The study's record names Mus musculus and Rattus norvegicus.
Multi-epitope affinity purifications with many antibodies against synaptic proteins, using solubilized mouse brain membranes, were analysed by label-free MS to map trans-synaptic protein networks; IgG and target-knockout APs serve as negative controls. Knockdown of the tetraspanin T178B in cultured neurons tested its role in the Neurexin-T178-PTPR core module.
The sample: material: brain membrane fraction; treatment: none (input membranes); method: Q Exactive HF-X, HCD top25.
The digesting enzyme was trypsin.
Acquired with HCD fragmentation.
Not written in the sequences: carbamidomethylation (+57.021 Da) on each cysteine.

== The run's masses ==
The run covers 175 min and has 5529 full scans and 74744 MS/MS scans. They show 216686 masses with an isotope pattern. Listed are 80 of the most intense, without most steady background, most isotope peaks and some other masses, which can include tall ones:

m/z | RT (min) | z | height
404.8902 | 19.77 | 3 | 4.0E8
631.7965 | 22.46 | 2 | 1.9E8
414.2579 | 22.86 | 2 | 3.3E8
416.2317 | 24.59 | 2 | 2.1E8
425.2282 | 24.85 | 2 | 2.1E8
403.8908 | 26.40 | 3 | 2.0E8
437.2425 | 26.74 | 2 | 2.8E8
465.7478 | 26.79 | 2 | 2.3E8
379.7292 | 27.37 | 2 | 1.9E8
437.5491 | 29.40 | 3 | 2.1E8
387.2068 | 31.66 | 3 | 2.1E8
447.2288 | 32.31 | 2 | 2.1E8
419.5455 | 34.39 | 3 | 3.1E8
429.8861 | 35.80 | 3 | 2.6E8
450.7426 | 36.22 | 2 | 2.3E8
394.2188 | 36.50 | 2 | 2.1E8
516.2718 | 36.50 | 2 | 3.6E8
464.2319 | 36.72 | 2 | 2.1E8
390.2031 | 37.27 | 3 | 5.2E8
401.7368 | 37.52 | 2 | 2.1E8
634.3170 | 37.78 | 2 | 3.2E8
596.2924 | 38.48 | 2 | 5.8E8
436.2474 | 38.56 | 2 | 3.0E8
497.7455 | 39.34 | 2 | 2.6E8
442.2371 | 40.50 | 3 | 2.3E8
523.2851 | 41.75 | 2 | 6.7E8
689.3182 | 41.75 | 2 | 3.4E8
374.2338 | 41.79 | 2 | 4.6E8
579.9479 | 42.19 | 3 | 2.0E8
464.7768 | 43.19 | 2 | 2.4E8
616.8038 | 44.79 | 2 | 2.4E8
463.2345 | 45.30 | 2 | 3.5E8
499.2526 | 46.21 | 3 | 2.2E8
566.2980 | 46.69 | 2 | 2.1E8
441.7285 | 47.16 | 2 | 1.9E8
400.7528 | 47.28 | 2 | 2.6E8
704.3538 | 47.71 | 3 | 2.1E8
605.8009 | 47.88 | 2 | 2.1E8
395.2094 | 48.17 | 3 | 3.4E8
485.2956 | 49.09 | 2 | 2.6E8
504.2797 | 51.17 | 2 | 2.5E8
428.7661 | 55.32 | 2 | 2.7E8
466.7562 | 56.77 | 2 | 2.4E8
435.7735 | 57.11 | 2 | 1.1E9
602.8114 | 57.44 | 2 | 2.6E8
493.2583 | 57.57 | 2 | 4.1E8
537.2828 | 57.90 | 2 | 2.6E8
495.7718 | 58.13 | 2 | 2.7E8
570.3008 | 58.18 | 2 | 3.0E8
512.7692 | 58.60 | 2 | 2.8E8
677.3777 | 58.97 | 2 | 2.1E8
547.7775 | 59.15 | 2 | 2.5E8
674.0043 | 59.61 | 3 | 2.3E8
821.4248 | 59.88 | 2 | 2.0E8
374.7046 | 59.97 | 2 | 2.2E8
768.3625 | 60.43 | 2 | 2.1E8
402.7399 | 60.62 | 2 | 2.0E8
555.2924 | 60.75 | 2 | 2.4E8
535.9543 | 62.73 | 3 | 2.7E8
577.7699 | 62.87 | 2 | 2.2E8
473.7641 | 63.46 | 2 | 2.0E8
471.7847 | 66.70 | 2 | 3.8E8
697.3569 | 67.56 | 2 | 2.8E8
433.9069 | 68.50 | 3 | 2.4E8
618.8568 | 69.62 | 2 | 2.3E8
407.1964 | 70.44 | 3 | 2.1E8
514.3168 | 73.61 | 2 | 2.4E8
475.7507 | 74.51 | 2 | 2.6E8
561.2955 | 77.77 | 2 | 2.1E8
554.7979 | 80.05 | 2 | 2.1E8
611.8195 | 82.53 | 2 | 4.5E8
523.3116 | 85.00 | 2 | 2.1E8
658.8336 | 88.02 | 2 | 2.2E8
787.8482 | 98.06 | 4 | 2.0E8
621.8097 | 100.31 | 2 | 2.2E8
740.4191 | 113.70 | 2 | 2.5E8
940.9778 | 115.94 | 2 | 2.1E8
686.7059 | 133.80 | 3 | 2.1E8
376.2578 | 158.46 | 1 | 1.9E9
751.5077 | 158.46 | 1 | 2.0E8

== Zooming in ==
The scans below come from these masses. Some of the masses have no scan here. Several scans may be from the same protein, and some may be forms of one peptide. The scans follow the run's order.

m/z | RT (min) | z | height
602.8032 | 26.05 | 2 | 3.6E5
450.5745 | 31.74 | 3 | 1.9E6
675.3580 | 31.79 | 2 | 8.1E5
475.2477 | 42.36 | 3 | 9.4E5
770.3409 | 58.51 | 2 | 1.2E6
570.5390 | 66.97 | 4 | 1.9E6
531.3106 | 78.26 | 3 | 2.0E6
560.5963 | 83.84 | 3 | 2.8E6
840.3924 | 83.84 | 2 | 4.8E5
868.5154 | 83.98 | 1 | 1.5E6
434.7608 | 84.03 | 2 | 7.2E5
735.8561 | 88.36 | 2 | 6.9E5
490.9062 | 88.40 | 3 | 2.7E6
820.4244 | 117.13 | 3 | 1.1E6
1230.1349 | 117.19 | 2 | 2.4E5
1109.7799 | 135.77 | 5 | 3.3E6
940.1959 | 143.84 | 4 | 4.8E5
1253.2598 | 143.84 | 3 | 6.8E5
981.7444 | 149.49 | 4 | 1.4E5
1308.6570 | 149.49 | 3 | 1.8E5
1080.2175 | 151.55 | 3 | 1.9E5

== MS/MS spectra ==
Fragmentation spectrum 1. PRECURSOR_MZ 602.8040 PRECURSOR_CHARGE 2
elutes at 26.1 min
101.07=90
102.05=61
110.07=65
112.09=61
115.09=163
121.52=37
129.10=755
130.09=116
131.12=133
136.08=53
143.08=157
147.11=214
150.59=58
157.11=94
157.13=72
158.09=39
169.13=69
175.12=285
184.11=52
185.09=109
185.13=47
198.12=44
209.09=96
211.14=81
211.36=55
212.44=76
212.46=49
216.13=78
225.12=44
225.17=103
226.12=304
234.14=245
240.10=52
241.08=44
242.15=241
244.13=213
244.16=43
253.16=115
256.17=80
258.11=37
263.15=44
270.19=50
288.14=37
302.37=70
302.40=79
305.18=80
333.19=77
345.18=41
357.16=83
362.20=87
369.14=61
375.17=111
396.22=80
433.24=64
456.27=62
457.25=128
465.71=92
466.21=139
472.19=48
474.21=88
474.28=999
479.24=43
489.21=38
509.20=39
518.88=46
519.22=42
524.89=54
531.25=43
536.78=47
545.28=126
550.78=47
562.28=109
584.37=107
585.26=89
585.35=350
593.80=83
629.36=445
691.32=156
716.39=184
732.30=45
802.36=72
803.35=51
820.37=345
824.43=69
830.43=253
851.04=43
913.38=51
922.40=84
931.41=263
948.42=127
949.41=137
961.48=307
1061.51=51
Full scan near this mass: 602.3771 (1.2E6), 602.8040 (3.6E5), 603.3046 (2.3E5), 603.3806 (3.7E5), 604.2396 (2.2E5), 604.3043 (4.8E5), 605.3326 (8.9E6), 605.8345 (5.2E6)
Ion assignments: 147.11 [y1+ +K] | 234.14 [y2+ +S] | 362.20 [y3+ +Q] | 629.36 [y6+ +PGL] | 716.39 [y7+ +S] | 830.43 [y8+ +N] | 961.48 [y9+ +M] | 545.28 [y10++ +K] | 244.13 [b2+ +DK] | 375.17 [b3+ +M] | 489.21 [b4+ +N] | 129.10 [y1-H2O+] | 130.09 [y1-NH3+] | 345.18 [y3-NH3+] | 536.78 [y10-NH3++] | 226.12 [b2-H2O+] | 357.16 [b3-H2O+] | 472.19 [b4-NH3+] | 216.13 [a2+] | 593.80 [parent-H2O++] | 396.22 [internal-PGLQ] | 101.07 [Q immonium]
Peptide: DKMNSPGLQSK
Estimated confidence: 99%
Protein: Citron Rho-interacting kinase (Cit, P49025)
Likely co-fragmented peptide: AALQEEEQASK (2+), giving 143.08 [b2+] | 256.17 [b3+] | 305.18 [y3+] | 433.24 [y4+] | 562.28 [y5+] | 691.32 [y6+] | 820.37 [y7+] | 948.42 [y8+] | 1061.51 [y9+]

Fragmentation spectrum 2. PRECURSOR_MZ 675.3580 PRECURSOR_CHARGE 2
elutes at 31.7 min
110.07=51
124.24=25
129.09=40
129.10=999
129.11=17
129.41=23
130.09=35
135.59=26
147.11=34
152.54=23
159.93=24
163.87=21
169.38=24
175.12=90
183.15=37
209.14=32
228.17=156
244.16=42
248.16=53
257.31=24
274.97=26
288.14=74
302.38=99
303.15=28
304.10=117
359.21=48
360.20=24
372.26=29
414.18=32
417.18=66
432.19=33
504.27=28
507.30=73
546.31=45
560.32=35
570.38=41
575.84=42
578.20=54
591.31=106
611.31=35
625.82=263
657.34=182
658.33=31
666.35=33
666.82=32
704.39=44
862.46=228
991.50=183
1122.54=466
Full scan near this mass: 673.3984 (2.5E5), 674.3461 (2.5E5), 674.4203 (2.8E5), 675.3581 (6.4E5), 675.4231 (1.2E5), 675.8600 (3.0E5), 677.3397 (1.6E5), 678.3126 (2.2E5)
Ion assignments: 147.11 [y1+ +K] | 248.16 [y2+ +T] | 504.27 [y4+ +QQ] | 591.31 [y5+ +S] | 704.39 [y6+ +I] | 862.46 [y8+ +GT] | 991.50 [y9+ +E] | 1122.54 [y10+ +M] | 625.82 [y11++ +K] | 228.17 [b2+ +VK] | 359.21 [b3+ +M] | 129.10 [y1-H2O+] | 130.09 [y1-NH3+] | 666.35 [parent-H2O++]
Peptide: VKMEGTISQQTK
Estimated confidence: 99%
Protein: Citron Rho-interacting kinase (Cit, P49025)

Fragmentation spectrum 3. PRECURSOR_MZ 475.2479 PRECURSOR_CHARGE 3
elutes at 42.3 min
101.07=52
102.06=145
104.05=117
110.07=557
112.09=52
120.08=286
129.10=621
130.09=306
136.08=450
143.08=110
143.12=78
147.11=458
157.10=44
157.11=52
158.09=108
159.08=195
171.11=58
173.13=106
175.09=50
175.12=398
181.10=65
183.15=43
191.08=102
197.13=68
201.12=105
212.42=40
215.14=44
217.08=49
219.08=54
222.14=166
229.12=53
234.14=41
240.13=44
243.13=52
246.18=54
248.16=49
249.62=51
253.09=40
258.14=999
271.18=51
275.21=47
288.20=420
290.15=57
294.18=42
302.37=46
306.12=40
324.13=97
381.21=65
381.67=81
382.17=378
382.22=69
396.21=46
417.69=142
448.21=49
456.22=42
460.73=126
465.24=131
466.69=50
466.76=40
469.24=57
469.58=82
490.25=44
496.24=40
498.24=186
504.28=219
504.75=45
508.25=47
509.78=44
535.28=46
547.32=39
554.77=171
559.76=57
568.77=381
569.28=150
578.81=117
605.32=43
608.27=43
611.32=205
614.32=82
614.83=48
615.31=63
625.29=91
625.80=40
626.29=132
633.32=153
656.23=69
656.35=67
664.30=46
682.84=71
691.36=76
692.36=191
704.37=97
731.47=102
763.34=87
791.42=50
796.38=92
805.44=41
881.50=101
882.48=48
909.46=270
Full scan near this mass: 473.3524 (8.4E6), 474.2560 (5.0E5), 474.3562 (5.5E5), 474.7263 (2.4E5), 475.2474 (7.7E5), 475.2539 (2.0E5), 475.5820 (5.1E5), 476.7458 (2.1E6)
Ion assignments: 175.12 [y1+ +R] | 288.20 [y2+ +L] | 504.28 [y4+ +SE] | 633.32 [y5+ +E] | 796.38 [y6+ +Y] | 909.46 [y7+ +L] | 157.11 [b2++ +RR] | 258.14 [b4++ +SD] | 791.42 [b6+ +LY] | 396.21 [b6++] | 460.73 [b7++ +E] | 568.77 [b9++ +SE] | 158.09 [y1-NH3+] | 271.18 [y2-NH3+] | 615.31 [y5-H2O+] | 625.80 [y10-NH3++] | 498.24 [b4-NH3+] | 249.62 [b4-NH3++] | 611.32 [b5-NH3+] | 559.76 [b9-H2O++] | 469.24 [parent-H2O+++] | 102.06 [E immonium] | 112.09 [R-NH3 immonium] | 136.08 [Y immonium] | 469.58 [parent-H2O+++ 13C] | 569.28 [b9++ 13C]
Peptide: RRSDLYESELR
Estimated confidence: 99%
Protein: Citron Rho-interacting kinase (Cit, P49025)

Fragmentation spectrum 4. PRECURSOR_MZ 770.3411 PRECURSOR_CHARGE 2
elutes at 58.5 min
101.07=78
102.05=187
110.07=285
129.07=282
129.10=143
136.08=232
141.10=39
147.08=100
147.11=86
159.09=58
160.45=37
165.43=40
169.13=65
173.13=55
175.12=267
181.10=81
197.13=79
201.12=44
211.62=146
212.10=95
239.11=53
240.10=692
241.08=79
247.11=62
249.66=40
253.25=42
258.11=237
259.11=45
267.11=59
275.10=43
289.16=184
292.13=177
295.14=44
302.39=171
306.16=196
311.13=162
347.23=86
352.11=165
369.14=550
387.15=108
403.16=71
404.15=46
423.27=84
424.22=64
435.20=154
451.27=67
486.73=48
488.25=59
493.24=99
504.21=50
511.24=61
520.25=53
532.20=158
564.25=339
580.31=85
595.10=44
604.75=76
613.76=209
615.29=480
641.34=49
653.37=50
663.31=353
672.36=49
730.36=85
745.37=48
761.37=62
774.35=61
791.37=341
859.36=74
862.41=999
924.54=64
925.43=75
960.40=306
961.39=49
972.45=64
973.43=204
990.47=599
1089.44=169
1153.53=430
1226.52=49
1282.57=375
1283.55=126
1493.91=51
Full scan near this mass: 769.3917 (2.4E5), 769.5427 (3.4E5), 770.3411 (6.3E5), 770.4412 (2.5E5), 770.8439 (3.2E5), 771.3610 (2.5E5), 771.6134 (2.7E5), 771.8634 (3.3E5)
Ion assignments: 175.12 [y1+ +R] | 306.16 [y2+ +M] | 435.20 [y3+ +E] | 564.25 [y4+ +E] | 663.31 [y5+ +V] | 791.37 [y6+ +Q] | 862.41 [y7+ +A] | 990.47 [y8+ +Q] | 1153.53 [y9+ +Y] | 1282.57 [y10+ +E] | 258.11 [b2+ +EQ] | 387.15 [b3+ +E] | 774.35 [y6-NH3+] | 972.45 [y8-H2O+] | 973.43 [y8-NH3+] | 486.73 [y8-H2O++] | 240.10 [b2-H2O+] | 241.08 [b2-NH3+] | 369.14 [b3-H2O+] | 532.20 [b4-H2O+] | 859.36 [b7-H2O+] | 102.05 [a1+] | 292.13 [internal-YQ] | 101.07 [Q immonium] | 136.08 [Y immonium] | 259.11 [b2+ 13C]
Peptide: EQEYQAQVEEMR
Estimated confidence: 99%
Protein: Citron Rho-interacting kinase (Cit, P49025)

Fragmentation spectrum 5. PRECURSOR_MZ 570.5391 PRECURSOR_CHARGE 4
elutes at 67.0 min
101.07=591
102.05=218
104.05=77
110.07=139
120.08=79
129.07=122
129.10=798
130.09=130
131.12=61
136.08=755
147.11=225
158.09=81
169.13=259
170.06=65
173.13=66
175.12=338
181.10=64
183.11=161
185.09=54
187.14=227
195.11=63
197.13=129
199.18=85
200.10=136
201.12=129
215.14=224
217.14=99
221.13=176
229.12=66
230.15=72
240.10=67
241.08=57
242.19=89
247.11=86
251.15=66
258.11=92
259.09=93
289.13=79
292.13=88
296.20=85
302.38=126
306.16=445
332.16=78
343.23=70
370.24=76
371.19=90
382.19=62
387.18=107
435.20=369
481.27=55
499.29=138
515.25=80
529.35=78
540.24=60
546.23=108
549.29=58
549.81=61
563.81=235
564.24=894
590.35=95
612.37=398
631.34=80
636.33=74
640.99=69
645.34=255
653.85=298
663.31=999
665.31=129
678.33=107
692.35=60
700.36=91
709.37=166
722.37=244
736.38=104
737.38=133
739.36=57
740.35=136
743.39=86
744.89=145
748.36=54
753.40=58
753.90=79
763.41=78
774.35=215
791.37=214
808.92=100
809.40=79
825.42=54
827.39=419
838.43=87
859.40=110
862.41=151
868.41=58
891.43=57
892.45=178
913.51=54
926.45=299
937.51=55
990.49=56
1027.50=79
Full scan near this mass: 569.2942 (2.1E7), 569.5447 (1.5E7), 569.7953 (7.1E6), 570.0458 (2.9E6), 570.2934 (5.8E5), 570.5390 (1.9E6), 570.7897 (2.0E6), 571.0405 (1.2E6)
Compared with scan 4, this peptide measures about 739.46 Da heavier. Shared peaks include scan 4's y1+, y2+, y3+, y4+, y5+, y6+ and y7+.
Ion assignments: 175.12 [y1+ +R] | 306.16 [y2+ +M] | 435.20 [y3+ +E] | 564.24 [y4+ +E] | 663.31 [y5+ +V] | 332.16 [y5++] | 791.37 [y6+ +Q] | 862.41 [y7+ +A] | 242.19 [b2+ +KL] | 370.24 [b3+ +Q] | 499.29 [b4+ +E] | 612.37 [b5+ +I] | 563.81 [b9++] | 645.34 [b10++ +Y] | 709.37 [b11++ +Q] | 744.89 [b12++ +A] | 808.92 [b13++ +Q] | 158.09 [y1-NH3+] | 289.13 [y2-NH3+] | 546.23 [y4-H2O+] | 774.35 [y6-NH3+] | 387.18 [y6-H2O++] | 481.27 [b4-H2O+] | 636.33 [b10-H2O++] | 700.36 [b11-H2O++] | 736.38 [b12-NH3++] | 200.10 [internal-QA] | 201.12 [internal-VE-CO] | 229.12 [internal-VE] | 240.10 [internal-QE-H2O] | 241.08 [internal-EE-H2O] | 258.11 [internal-QE] | 259.09 [internal-EE] | 292.13 [internal-YQ] | 371.19 [internal-LQE] | 515.25 [internal-KEQE] | 101.07 [Q immonium] | 102.05 [E immonium] | 104.05 [M immonium] | 136.08 [Y immonium]
Peptide: KLQEIKEQEYQAQVEEMR
Estimated confidence: 99%
Protein: Citron Rho-interacting kinase (Cit, P49025)

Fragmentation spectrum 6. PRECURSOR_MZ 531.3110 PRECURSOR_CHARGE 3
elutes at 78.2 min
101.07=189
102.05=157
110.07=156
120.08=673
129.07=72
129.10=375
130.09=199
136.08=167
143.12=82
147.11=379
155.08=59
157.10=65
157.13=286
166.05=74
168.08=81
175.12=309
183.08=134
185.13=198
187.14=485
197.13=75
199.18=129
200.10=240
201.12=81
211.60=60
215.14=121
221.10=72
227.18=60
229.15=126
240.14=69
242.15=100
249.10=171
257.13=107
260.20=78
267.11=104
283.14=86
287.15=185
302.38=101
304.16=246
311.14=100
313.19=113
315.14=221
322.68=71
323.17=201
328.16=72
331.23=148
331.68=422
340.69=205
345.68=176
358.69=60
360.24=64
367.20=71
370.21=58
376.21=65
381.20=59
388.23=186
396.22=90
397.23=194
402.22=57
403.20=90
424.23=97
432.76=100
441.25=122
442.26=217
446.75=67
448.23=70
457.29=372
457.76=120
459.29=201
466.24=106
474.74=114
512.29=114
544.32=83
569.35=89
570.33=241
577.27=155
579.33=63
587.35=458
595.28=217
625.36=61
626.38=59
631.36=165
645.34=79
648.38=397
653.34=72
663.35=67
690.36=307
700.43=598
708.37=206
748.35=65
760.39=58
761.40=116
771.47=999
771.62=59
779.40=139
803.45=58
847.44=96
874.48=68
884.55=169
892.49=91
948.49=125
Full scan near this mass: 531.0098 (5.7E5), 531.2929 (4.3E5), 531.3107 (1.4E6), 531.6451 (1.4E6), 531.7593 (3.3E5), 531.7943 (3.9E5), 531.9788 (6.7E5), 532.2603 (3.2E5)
Ion assignments: 147.11 [y1+ +K] | 260.20 [y2+ +L] | 331.23 [y3+ +A] | 459.29 [y4+ +Q] | 587.35 [y5+ +Q] | 700.43 [y6+ +L] | 771.47 [y7+ +A] | 884.55 [y8+ +L] | 267.11 [b2+ +EH] | 466.24 [b4+ +KA] | 595.28 [b5+ +E] | 708.37 [b6+ +I] | 892.49 [b8+ +LA] | 446.75 [b8++] | 631.36 [b11++ +LQQ] | 129.10 [y1-H2O+] | 130.09 [y1-NH3+] | 442.26 [y4-NH3+] | 570.33 [y5-NH3+] | 249.10 [b2-H2O+] | 448.23 [b4-H2O+] | 577.27 [b5-H2O+] | 690.36 [b6-H2O+] | 345.68 [b6-H2O++] | 803.45 [b7-H2O+] | 402.22 [b7-H2O++] | 874.48 [b8-H2O+] | 102.05 [a1+] | 313.19 [internal-ALQ] | 328.16 [internal-QQA] | 370.21 [internal-LQQ] | 441.25 [internal-ALQQ] | 101.07 [Q immonium] | 110.07 [H immonium]
Peptide: EHKAEILALQQALK
Estimated confidence: 99%
Protein: Citron Rho-interacting kinase (Cit, P49025)

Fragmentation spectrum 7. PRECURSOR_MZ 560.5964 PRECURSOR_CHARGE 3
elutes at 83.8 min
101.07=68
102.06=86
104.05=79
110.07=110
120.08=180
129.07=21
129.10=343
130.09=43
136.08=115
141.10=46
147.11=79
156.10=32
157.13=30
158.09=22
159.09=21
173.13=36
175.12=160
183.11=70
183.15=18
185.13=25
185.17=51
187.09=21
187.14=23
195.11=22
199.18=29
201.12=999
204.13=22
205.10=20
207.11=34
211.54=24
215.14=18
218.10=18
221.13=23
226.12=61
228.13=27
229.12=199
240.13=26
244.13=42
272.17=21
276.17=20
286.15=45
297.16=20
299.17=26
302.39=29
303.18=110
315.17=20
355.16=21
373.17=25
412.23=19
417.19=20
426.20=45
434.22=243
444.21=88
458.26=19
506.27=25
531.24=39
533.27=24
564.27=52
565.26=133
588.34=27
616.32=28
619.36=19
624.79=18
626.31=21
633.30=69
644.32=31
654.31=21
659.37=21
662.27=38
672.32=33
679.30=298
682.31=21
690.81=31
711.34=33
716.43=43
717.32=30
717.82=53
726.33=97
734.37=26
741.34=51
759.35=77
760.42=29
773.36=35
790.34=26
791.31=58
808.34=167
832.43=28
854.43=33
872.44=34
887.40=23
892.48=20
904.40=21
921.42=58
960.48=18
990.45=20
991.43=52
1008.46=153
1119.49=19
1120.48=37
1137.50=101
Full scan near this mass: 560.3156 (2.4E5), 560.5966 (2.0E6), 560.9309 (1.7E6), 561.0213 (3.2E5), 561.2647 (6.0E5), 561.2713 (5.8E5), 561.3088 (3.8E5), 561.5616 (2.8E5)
Ion assignments: 175.12 [y1+ +R] | 303.18 [y2+ +Q] | 434.22 [y3+ +M] | 565.26 [y4+ +M] | 679.30 [y5+ +N] | 808.34 [y6+ +E] | 921.42 [y7+ +L] | 1008.46 [y8+ +S] | 1137.50 [y9+ +E] | 633.30 [y10++ +K] | 690.81 [y11++ +D] | 726.33 [y12++ +A] | 229.12 [b2+ +DL] | 672.32 [b6+] | 759.35 [b7+ +S] | 872.44 [b8+ +L] | 158.09 [y1-NH3+] | 286.15 [y2-NH3+] | 417.19 [y3-NH3+] | 662.27 [y5-NH3+] | 790.34 [y6-H2O+] | 791.31 [y6-NH3+] | 904.40 [y7-NH3+] | 990.45 [y8-H2O+] | 991.43 [y8-NH3+] | 1119.49 [y9-H2O+] | 1120.48 [y9-NH3+] | 624.79 [y10-NH3++] | 682.31 [y11-NH3++] | 717.32 [y12-H2O++] | 717.82 [y12-NH3++] | 654.31 [b6-H2O+] | 741.34 [b7-H2O+] | 854.43 [b8-H2O+] | 201.12 [a2+] | 644.32 [a6+] | 157.13 [internal-LA-CO] | 185.13 [internal-LA] | 244.13 [internal-DK] | 315.17 [internal-ADK] | 355.16 [internal-DKE-H2O] | 373.17 [internal-DKE] | 444.21 [internal-ADKE] | 458.26 [internal-KESL] | 101.07 [Q immonium] | 102.06 [E immonium] | 104.05 [M immonium]
Peptide: DLADKESLENMMQR
Estimated confidence: 99%
Protein: Citron Rho-interacting kinase (Cit, P49025)

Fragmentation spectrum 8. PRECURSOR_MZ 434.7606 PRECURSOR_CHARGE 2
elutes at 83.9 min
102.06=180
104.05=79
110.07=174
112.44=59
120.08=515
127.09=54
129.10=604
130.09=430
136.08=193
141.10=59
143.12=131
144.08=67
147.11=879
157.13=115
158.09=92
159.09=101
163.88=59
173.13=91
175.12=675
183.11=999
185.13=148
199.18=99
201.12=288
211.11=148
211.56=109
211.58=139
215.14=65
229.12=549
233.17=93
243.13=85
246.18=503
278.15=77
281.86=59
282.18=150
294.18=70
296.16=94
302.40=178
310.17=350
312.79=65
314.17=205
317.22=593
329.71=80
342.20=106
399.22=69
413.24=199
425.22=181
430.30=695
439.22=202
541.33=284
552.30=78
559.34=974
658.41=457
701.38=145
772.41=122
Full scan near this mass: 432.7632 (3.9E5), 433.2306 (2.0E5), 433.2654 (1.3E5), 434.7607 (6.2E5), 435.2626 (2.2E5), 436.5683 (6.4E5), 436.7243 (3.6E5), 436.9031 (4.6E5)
Ion assignments: 147.11 [y1+ +K] | 246.18 [y2+ +V] | 317.22 [y3+ +A] | 430.30 [y4+ +L] | 559.34 [y5+ +E] | 658.41 [y6+ +V] | 329.71 [y6++] | 211.11 [b2+ +(pyro)-QV] | 310.17 [b3+ +V] | 439.22 [b4+ +E] | 552.30 [b5+ +L] | 129.10 [y1-H2O+] | 130.09 [y1-NH3+] | 541.33 [y5-H2O+] | 183.11 [a2+] | 282.18 [a3+] | 157.13 [internal-LA-CO] | 185.13 [internal-LA] | 201.12 [internal-VE-CO] | 215.14 [internal-EL-CO] | 229.12 [internal-VE] | 243.13 [internal-EL] | 296.16 [internal-ELA-H2O] | 314.17 [internal-ELA] | 342.20 [internal-VEL] | 413.24 [internal-VELA] | 102.06 [E immonium]
Peptide: (pyro)-QVVELAVK
Estimated confidence: 99%
Protein: Citron Rho-interacting kinase (Cit, P49025)

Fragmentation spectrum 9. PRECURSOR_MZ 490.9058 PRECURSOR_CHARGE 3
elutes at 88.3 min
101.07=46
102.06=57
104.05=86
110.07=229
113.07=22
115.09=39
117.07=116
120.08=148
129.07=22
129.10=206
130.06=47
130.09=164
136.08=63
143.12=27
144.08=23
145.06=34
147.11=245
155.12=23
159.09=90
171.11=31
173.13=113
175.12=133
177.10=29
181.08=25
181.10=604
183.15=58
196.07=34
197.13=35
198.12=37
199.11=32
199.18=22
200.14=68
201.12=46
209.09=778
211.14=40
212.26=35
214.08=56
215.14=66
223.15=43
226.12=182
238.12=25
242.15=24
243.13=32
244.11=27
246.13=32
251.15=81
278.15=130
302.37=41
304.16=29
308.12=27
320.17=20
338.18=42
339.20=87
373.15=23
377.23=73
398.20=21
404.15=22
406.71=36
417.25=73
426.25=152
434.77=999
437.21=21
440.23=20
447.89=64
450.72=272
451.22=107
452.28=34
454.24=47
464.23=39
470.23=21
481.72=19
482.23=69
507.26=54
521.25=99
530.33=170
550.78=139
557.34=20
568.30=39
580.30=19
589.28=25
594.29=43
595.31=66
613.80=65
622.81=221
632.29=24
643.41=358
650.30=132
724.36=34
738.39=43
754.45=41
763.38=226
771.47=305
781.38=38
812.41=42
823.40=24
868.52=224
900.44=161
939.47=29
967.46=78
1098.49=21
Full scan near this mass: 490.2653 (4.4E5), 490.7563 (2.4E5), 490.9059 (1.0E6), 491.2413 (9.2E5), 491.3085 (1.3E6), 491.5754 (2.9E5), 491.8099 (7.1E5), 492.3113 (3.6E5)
Ion assignments: 147.11 [y1+ +K] | 278.15 [y2+ +M] | 464.23 [y3+ +W] | 521.25 [y4+ +G] | 650.30 [y5+ +E] | 763.38 [y6+ +L] | 900.44 [y7+ +H] | 450.72 [y7++] | 507.26 [y8++ +L] | 550.78 [y9++ +S] | 594.29 [y10++ +S] | 622.81 [y11++ +G] | 447.89 [y12+++ +P] | 129.10 [y1-H2O+] | 130.09 [y1-NH3+] | 632.29 [y5-H2O+] | 613.80 [y11-H2O++] | 209.09 [b2-H2O+] | 102.06 [a1+] | 199.11 [a2+] | 320.17 [internal-SLH-H2O] | 338.18 [internal-SLH] | 373.15 [internal-EGW] | 437.21 [internal-HLEG] | 104.05 [M immonium] | 110.07 [H immonium] | 159.09 [W immonium] | 451.22 [y7++ 13C]
Peptide: EPGSSLHLEGWMK
Estimated confidence: 99%
Protein: Citron Rho-interacting kinase (Cit, P49025)
Likely co-fragmented peptide: IPQLLLER (2+), giving 175.12 [y1+] | 211.14 [b2+] | 304.16 [y2+] | 339.20 [b3+] | 417.25 [y3+] | 452.28 [b4+] | 530.33 [y4+] | 643.41 [y5+] | 771.47 [y6+] | 868.52 [y7+]

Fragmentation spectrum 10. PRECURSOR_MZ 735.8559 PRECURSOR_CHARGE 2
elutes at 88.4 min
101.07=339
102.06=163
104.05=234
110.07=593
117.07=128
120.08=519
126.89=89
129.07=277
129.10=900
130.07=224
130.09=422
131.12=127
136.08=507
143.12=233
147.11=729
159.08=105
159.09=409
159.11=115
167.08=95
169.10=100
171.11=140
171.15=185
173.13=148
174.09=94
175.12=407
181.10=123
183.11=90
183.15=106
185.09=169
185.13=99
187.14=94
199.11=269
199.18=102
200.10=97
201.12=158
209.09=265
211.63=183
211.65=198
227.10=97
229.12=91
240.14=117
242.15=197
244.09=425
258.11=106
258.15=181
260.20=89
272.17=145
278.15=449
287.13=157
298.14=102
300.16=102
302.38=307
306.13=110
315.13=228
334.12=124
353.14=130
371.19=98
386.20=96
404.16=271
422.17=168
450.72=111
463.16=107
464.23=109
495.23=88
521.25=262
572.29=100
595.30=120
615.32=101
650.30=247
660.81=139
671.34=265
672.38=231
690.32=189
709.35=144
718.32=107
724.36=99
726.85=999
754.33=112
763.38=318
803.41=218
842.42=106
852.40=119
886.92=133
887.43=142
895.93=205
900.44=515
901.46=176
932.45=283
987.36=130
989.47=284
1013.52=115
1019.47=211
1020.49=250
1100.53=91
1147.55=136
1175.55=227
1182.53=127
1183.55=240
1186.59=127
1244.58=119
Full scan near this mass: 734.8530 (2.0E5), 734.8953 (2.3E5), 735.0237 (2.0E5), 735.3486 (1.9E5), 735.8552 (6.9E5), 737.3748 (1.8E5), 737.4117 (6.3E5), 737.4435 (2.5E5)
Same neutral mass as scan 9, in a different charge state and at about the same time. Recurring here: scan 9's y1+, y2+, y3+, y4+, y5+, y6+, y7+ and y7++.
Ion assignments: 147.11 [y1+ +K] | 278.15 [y2+ +M] | 464.23 [y3+ +W] | 521.25 [y4+ +G] | 650.30 [y5+ +E] | 763.38 [y6+ +L] | 900.44 [y7+ +H] | 450.72 [y7++] | 1013.52 [y8+ +L] | 671.34 [y12++] | 227.10 [b2+ +EP] | 129.10 [y1-H2O+] | 130.09 [y1-NH3+] | 209.09 [b2-H2O+] | 353.14 [b4-H2O+] | 690.32 [b7-H2O+] | 803.41 [b8-H2O+] | 932.45 [b9-H2O+] | 989.47 [b10-H2O+] | 1175.55 [b11-H2O+] | 102.06 [a1+] | 199.11 [a2+] | 726.85 [parent-H2O++] | 300.16 [internal-LEG] | 104.05 [M immonium] | 110.07 [H immonium] | 159.09 [W immonium]
Peptide: EPGSSLHLEGWMK
Estimated confidence: 99%
Protein: Citron Rho-interacting kinase (Cit, P49025)

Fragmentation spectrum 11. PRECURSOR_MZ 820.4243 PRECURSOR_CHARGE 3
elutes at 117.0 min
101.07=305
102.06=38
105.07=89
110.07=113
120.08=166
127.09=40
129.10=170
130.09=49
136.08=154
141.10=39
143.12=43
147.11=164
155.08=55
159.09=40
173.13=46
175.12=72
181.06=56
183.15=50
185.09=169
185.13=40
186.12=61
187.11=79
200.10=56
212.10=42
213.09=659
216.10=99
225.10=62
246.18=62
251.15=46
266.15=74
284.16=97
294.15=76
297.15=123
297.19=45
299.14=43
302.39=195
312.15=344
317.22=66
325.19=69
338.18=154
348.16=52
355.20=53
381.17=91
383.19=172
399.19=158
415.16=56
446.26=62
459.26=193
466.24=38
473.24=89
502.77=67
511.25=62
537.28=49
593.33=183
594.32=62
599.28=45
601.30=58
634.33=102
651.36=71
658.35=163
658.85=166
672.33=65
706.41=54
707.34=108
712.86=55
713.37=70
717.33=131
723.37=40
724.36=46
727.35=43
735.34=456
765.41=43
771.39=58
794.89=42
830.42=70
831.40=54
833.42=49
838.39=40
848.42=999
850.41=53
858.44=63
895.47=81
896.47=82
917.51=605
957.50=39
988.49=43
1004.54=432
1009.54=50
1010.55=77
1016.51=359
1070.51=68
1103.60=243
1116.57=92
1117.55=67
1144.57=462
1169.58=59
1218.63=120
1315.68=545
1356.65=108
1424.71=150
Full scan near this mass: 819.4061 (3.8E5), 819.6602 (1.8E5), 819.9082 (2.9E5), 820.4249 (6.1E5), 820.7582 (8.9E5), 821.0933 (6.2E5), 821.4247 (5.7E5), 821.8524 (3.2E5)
Ion assignments: 147.11 [y1+ +K] | 246.18 [y2+ +V] | 317.22 [y3+ +A] | 446.26 [y4+ +E] | 593.33 [y5+ +F] | 706.41 [y6+ +I] | 917.51 [y8+ +PN] | 459.26 [y8++] | 1004.54 [y9+ +S] | 502.77 [y9++] | 1103.60 [y10+ +V] | 1218.63 [y11+ +D] | 1315.68 [y12+ +P] | 658.35 [y12++] | 312.15 [b3+ +(pyro)-QSL] | 383.19 [b4+ +A] | 511.25 [b5+ +Q] | 735.34 [b7+ +SH] | 848.42 [b8+ +L] | 473.24 [b9++ +P] | 1016.51 [b10+ +A] | 1144.57 [b11+ +Q] | 1356.65 [b13+ +PD] | 129.10 [y1-H2O+] | 130.09 [y1-NH3+] | 713.37 [y13-H2O++] | 181.06 [b2-H2O+] | 294.15 [b3-H2O+] | 717.33 [b7-H2O+] | 830.42 [b8-H2O+] | 831.40 [b8-NH3+] | 284.16 [a3+] | 355.20 [a4+] | 707.34 [a7+] | 1116.57 [a11+] | 185.09 [internal-SP] | 185.13 [internal-LA] | 187.11 [internal-VS] | 200.10 [internal-AQ] | 212.10 [internal-PN] | 213.09 [internal-PD] | 216.10 [internal-QS] | 225.10 [internal-SH] | 251.15 [internal-HL] | 297.15 [internal-PAQ] | 299.14 [internal-SPN] | 325.19 [internal-PNI] | 338.18 [internal-SHL] | 348.16 [internal-FEA] | 399.19 [internal-PDVS] | 466.24 [internal-QSHL] | 601.30 [internal-PNIFE] | 672.33 [internal-PNIFEA] | 101.07 [Q immonium] | 102.06 [E immonium] | 110.07 [H immonium] | 120.08 [F immonium] | 594.32 [y5+ 13C] | 658.85 [y12++ 13C]
Peptide: (pyro)-QSLAQSHLPAQPDVSPNIFEAVK
Estimated confidence: 99%
Protein: Citron Rho-interacting kinase (Cit, P49025)

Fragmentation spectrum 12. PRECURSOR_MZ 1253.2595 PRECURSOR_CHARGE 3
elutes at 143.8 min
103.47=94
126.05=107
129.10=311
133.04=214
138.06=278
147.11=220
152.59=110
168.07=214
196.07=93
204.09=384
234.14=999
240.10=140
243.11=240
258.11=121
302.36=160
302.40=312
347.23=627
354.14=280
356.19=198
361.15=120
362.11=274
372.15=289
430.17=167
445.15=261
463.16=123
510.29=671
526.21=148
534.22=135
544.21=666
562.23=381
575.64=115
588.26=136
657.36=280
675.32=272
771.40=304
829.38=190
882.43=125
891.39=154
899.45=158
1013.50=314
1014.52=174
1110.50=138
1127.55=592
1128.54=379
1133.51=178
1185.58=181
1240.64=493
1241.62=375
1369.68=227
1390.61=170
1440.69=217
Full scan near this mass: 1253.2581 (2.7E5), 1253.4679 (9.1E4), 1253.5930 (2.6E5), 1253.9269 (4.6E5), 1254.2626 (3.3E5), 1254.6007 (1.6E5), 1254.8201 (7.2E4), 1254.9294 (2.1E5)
Ion assignments: 147.11 [y1+ +K] | 234.14 [y2+ +S] | 347.23 [y3+ +L] | 510.29 [y4+ +Y] | 657.36 [y5+ +F] | 771.40 [y6+ +N] | 899.45 [y7+ +Q] | 1013.50 [y8+ +N] | 1127.55 [y9+ +N] | 1240.64 [y10+ +L] | 1369.68 [y11+ +E] | 1440.69 [y12+ +A] | 362.11 [b3+ +NSC] | 463.16 [b4+ +T] | 562.23 [b5+ +V] | 675.32 [b6+ +I] | 891.39 [b8+ +TD] | 1133.51 [b10+ +LE] | 1390.61 [b12+ +EQ] | 129.10 [y1-H2O+] | 882.43 [y7-NH3+] | 1110.50 [y9-NH3+] | 445.15 [b4-H2O+] | 544.21 [b5-H2O+] | 240.10 [internal-EQ-H2O] | 243.11 [internal-NQ] | 258.11 [internal-EQ] | 356.19 [internal-QLN] | 361.15 [internal-CTV] | 133.04 [C(cam) immonium] | 1014.52 [y8+ 13C] | 1241.62 [y10+ 13C]
Peptide: NSCTVITDLEEQLNQLTEDNAELNNQNFYLSK
Estimated confidence: 99%
Protein: Citron Rho-interacting kinase (Cit, P49025)

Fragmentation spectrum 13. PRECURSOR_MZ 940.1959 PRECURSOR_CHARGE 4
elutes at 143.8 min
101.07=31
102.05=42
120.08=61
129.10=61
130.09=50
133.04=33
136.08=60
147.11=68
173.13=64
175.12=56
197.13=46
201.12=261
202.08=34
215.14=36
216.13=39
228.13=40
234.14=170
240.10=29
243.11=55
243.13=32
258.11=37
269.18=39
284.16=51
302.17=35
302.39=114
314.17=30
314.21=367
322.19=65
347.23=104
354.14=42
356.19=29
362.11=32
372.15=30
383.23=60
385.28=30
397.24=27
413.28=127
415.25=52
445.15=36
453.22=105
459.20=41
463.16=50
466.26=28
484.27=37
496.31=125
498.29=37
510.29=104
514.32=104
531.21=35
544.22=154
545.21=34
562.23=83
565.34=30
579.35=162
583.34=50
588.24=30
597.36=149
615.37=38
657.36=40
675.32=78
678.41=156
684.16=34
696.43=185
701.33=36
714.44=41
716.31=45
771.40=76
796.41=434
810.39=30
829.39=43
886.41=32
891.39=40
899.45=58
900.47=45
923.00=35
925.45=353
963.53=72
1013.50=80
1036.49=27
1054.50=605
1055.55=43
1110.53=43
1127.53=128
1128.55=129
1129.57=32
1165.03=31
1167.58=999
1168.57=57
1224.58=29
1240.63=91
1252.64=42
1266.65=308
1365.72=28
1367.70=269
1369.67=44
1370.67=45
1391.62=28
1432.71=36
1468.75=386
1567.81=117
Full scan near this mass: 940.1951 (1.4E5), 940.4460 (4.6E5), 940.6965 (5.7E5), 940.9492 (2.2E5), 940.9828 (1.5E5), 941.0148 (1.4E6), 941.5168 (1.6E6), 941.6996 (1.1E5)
The same neutral mass as scan 12, in a different charge state and at about the same time. Recurring here: that scan's y3+, y4+, y5+, y6+, y7+, y8+, y10+ and y11+.
Ion assignments: 147.11 [y1+ +K] | 234.14 [y2+ +S] | 347.23 [y3+ +L] | 510.29 [y4+ +Y] | 657.36 [y5+ +F] | 771.40 [y6+ +N] | 899.45 [y7+ +Q] | 1013.50 [y8+ +N] | 1240.63 [y10+ +LN] | 1369.67 [y11+ +E] | 202.08 [b2+ +NS] | 362.11 [b3+ +C] | 463.16 [b4+ +T] | 562.23 [b5+ +V] | 675.32 [b6+ +I] | 891.39 [b8+ +TD] | 129.10 [y1-H2O+] | 130.09 [y1-NH3+] | 216.13 [y2-H2O+] | 1110.53 [y9-NH3+] | 445.15 [b4-H2O+] | 544.22 [b5-H2O+] | 545.21 [b5-NH3+] | 101.07 [Q immonium] | 102.05 [E immonium] | 120.08 [F immonium] | 133.04 [C(cam) immonium] | 136.08 [Y immonium] | 900.47 [y7+ 13C] | 1370.67 [y11+ 13C]
Peptide: NSCTVITDLEEQLNQLTEDNAELNNQNFYLSK
Estimated confidence: 99%
Protein: Citron Rho-interacting kinase (Cit, P49025)
Likely co-fragmented peptide: SLIVTTVLEEPFVMFR (2+), giving 175.12 [y1+] | 201.12 [b2+] | 314.21 [b3+] | 322.19 [y2+] | 413.28 [b4+] | 453.22 [y3+] | 514.32 [b5+] | 615.37 [b6+] | 714.44 [b7+] | 796.41 [y6+] | 925.45 [y7+] | 1054.50 [y8+] | 1167.58 [y9+] | 1266.65 [y10+] | 1367.70 [y11+] | 1468.75 [y12+] | 1567.81 [y13+]

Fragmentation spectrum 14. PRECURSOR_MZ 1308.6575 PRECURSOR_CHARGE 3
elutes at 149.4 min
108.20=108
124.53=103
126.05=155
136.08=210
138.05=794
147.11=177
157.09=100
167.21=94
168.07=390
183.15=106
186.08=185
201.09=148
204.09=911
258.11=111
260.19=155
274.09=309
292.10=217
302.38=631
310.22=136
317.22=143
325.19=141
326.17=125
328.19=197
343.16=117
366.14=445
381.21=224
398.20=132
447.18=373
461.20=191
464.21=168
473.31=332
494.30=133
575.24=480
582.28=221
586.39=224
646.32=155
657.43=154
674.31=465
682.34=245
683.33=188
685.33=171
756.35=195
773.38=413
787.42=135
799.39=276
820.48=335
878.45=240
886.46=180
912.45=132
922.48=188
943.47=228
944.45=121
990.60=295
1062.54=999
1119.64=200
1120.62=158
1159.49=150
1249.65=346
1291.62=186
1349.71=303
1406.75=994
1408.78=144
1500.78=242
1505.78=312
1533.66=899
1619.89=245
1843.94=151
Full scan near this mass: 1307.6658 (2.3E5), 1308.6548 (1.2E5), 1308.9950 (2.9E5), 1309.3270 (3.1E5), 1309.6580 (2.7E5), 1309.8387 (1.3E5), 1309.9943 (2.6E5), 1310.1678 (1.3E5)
Ion assignments: 147.11 [y1+ +K] | 260.19 [y2+ +L] | 473.31 [y4+ +NV] | 586.39 [y5+ +L] | 657.43 [y6+ +A] | 820.48 [y7+ +Y] | 990.60 [y9+ +GL] | 1119.64 [y10+ +E] | 1349.71 [y12+ +TE] | 1406.75 [y13+ +G] | 799.39 [b7+] | 1159.49 [b10+ +DMN] | 1533.66 [b13+ +CTL] | 343.16 [internal-DQV] | 447.18 [internal-PFSD] | 575.24 [internal-PFSDQ] | 674.31 [internal-PFSDQV] | 136.08 [Y immonium] | 1120.62 [y10+ 13C]
Peptide: LEGDDRLDMNCTLPFSDQVVLVGTEEGLYALNVLK
Estimated confidence: 90%
Protein: Citron Rho-interacting kinase (Cit, P49025)

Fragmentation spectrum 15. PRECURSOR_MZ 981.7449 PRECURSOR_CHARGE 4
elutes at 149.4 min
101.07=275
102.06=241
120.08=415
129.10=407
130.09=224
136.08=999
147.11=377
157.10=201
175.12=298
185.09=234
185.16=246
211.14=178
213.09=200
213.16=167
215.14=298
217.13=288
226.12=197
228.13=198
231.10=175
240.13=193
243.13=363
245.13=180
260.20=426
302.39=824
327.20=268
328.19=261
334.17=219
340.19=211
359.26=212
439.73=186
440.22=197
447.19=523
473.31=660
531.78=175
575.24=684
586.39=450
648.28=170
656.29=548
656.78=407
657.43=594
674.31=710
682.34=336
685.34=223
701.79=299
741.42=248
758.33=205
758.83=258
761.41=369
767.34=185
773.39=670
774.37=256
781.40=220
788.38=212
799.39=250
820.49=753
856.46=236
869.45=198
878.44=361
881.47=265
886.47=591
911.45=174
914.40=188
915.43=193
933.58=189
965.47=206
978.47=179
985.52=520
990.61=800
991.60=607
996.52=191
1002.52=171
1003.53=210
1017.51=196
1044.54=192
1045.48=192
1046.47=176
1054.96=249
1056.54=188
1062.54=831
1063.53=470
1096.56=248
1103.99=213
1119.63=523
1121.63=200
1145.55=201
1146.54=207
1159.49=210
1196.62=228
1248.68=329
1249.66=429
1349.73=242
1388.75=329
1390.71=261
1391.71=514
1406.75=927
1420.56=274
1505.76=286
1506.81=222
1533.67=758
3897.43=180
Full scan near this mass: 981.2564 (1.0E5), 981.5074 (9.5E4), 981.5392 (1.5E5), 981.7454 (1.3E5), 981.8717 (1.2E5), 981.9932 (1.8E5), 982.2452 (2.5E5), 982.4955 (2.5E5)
The same neutral mass as scan 14, in a different charge state and at about the same time. Shared peaks include scan 14's y4+, y5+, y6+, y7+, y9+, y10+, y12+ and y13+.
Ion assignments: 147.11 [y1+ +K] | 260.20 [y2+ +L] | 359.26 [y3+ +V] | 473.31 [y4+ +N] | 586.39 [y5+ +L] | 657.43 [y6+ +A] | 820.49 [y7+ +Y] | 933.58 [y8+ +L] | 990.61 [y9+ +G] | 1119.63 [y10+ +E] | 1248.68 [y11+ +E] | 1349.73 [y12+ +T] | 1406.75 [y13+ +G] | 1505.76 [y27++] | 243.13 [b2+ +LE] | 799.39 [b7+] | 914.40 [b8+ +D] | 1159.49 [b10+ +MN] | 1420.56 [b12+ +CT] | 1533.67 [b13+ +L] | 767.34 [b13++] | 1103.99 [b19++] | 129.10 [y1-H2O+] | 130.09 [y1-NH3+] | 1388.75 [y13-H2O+] | 781.40 [b7-H2O+] | 701.79 [b12-H2O++] | 758.33 [b13-H2O++] | 758.83 [b13-NH3++] | 215.14 [a2+] | 327.20 [internal-QVV] | 334.17 [internal-GLY] | 447.19 [internal-PFSD] | 575.24 [internal-PFSDQ] | 674.31 [internal-PFSDQV] | 101.07 [Q immonium] | 102.06 [E immonium] | 120.08 [F immonium] | 136.08 [Y immonium] | 991.60 [y9+ 13C] | 1249.66 [y11+ 13C]
Peptide: LEGDDRLDMNCTLPFSDQVVLVGTEEGLYALNVLK
Estimated confidence: 99%
Protein: Citron Rho-interacting kinase (Cit, P49025)

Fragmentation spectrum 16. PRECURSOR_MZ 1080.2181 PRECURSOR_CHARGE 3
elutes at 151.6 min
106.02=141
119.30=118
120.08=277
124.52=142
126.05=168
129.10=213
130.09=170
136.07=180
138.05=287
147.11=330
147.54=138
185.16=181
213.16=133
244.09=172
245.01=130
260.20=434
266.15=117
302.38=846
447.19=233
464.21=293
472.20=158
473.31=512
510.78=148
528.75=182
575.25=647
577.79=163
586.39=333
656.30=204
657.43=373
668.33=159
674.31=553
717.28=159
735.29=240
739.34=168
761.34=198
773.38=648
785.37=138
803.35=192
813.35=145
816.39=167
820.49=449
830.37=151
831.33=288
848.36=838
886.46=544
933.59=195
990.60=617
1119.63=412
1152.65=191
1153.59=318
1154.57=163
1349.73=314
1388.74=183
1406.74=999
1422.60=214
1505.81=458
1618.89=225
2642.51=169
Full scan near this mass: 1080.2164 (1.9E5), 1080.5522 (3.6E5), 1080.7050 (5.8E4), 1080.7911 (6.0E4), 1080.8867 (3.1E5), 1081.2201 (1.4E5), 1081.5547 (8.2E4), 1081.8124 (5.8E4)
Compared with scan 15, the neutral mass is about 685.32 Da lighter. Recurring here: scan 15's y4+, y5+, y6+, y7+, y9+, y10+, y12+ and y13+. Shifted by that mass: scan 15's b13+ to 848.36 (b7+ here).
Ion assignments: 147.11 [y1+ +K] | 260.20 [y2+ +L] | 473.31 [y4+ +NV] | 586.39 [y5+ +L] | 657.43 [y6+ +A] | 820.49 [y7+ +Y] | 990.60 [y9+ +GL] | 1119.63 [y10+ +E] | 1349.73 [y12+ +TE] | 1406.74 [y13+ +G] | 1505.81 [y14+ +V] | 1618.89 [y15+ +L] | 735.29 [b6+] | 848.36 [b7+ +L] | 1422.60 [b12+] | 129.10 [y1-H2O+] | 130.09 [y1-NH3+] | 1388.74 [y13-H2O+] | 831.33 [b7-NH3+] | 185.16 [internal-VL-CO] | 213.16 [internal-VL] | 244.09 [internal-DQ] | 447.19 [internal-PFSD] | 575.25 [internal-PFSDQ] | 674.31 [internal-PFSDQV] | 120.08 [F immonium] | 136.07 [Y immonium]
Peptide: LDMNCTLPFSDQVVLVGTEEGLYALNVLK
Estimated confidence: 99%
Protein: Citron Rho-interacting kinase (Cit, P49025)

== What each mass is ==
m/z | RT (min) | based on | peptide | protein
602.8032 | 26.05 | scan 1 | DKMNSPGLQSK | Cit
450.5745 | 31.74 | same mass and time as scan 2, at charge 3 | VKMEGTISQQTK | Cit
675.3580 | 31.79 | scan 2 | VKMEGTISQQTK | Cit
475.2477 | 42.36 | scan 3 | RRSDLYESELR | Cit
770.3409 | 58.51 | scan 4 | EQEYQAQVEEMR | Cit
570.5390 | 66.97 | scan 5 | KLQEIKEQEYQAQVEEMR | Cit
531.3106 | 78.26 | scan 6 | EHKAEILALQQALK | Cit
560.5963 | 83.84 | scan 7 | DLADKESLENMMQR | Cit
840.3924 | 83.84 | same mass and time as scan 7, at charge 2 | DLADKESLENMMQR | Cit
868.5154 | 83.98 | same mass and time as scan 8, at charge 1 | (pyro)-QVVELAVK | Cit
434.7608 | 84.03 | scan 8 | (pyro)-QVVELAVK | Cit
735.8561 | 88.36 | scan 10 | EPGSSLHLEGWMK | Cit
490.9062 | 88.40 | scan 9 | EPGSSLHLEGWMK | Cit
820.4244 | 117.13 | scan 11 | (pyro)-QSLAQSHLPAQPDVSPNIFEAVK | Cit
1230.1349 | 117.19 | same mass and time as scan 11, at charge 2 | (pyro)-QSLAQSHLPAQPDVSPNIFEAVK | Cit
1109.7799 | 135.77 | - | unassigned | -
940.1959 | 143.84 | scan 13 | NSCTVITDLEEQLNQLTEDNAELNNQNFYLSK | Cit
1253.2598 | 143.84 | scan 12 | NSCTVITDLEEQLNQLTEDNAELNNQNFYLSK | Cit
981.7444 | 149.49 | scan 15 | LEGDDRLDMNCTLPFSDQVVLVGTEEGLYALNVLK | Cit
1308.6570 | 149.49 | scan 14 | LEGDDRLDMNCTLPFSDQVVLVGTEEGLYALNVLK | Cit
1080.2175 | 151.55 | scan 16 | LDMNCTLPFSDQVVLVGTEEGLYALNVLK | Cit

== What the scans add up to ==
- Scans 1, 2, 3, 4, 5, 6, 7, 8, 9, 10, 11, 12, 13, 14, 15 and 16: 13 peptides of Citron Rho-interacting kinase (Cit, P49025). These scans cover residues 547-564, 579-589, 776-789, 982-1013, 1128-1149, 1251-1262, 1454-1477, 1612-1646 and 1690-1712 of its 2055 residues.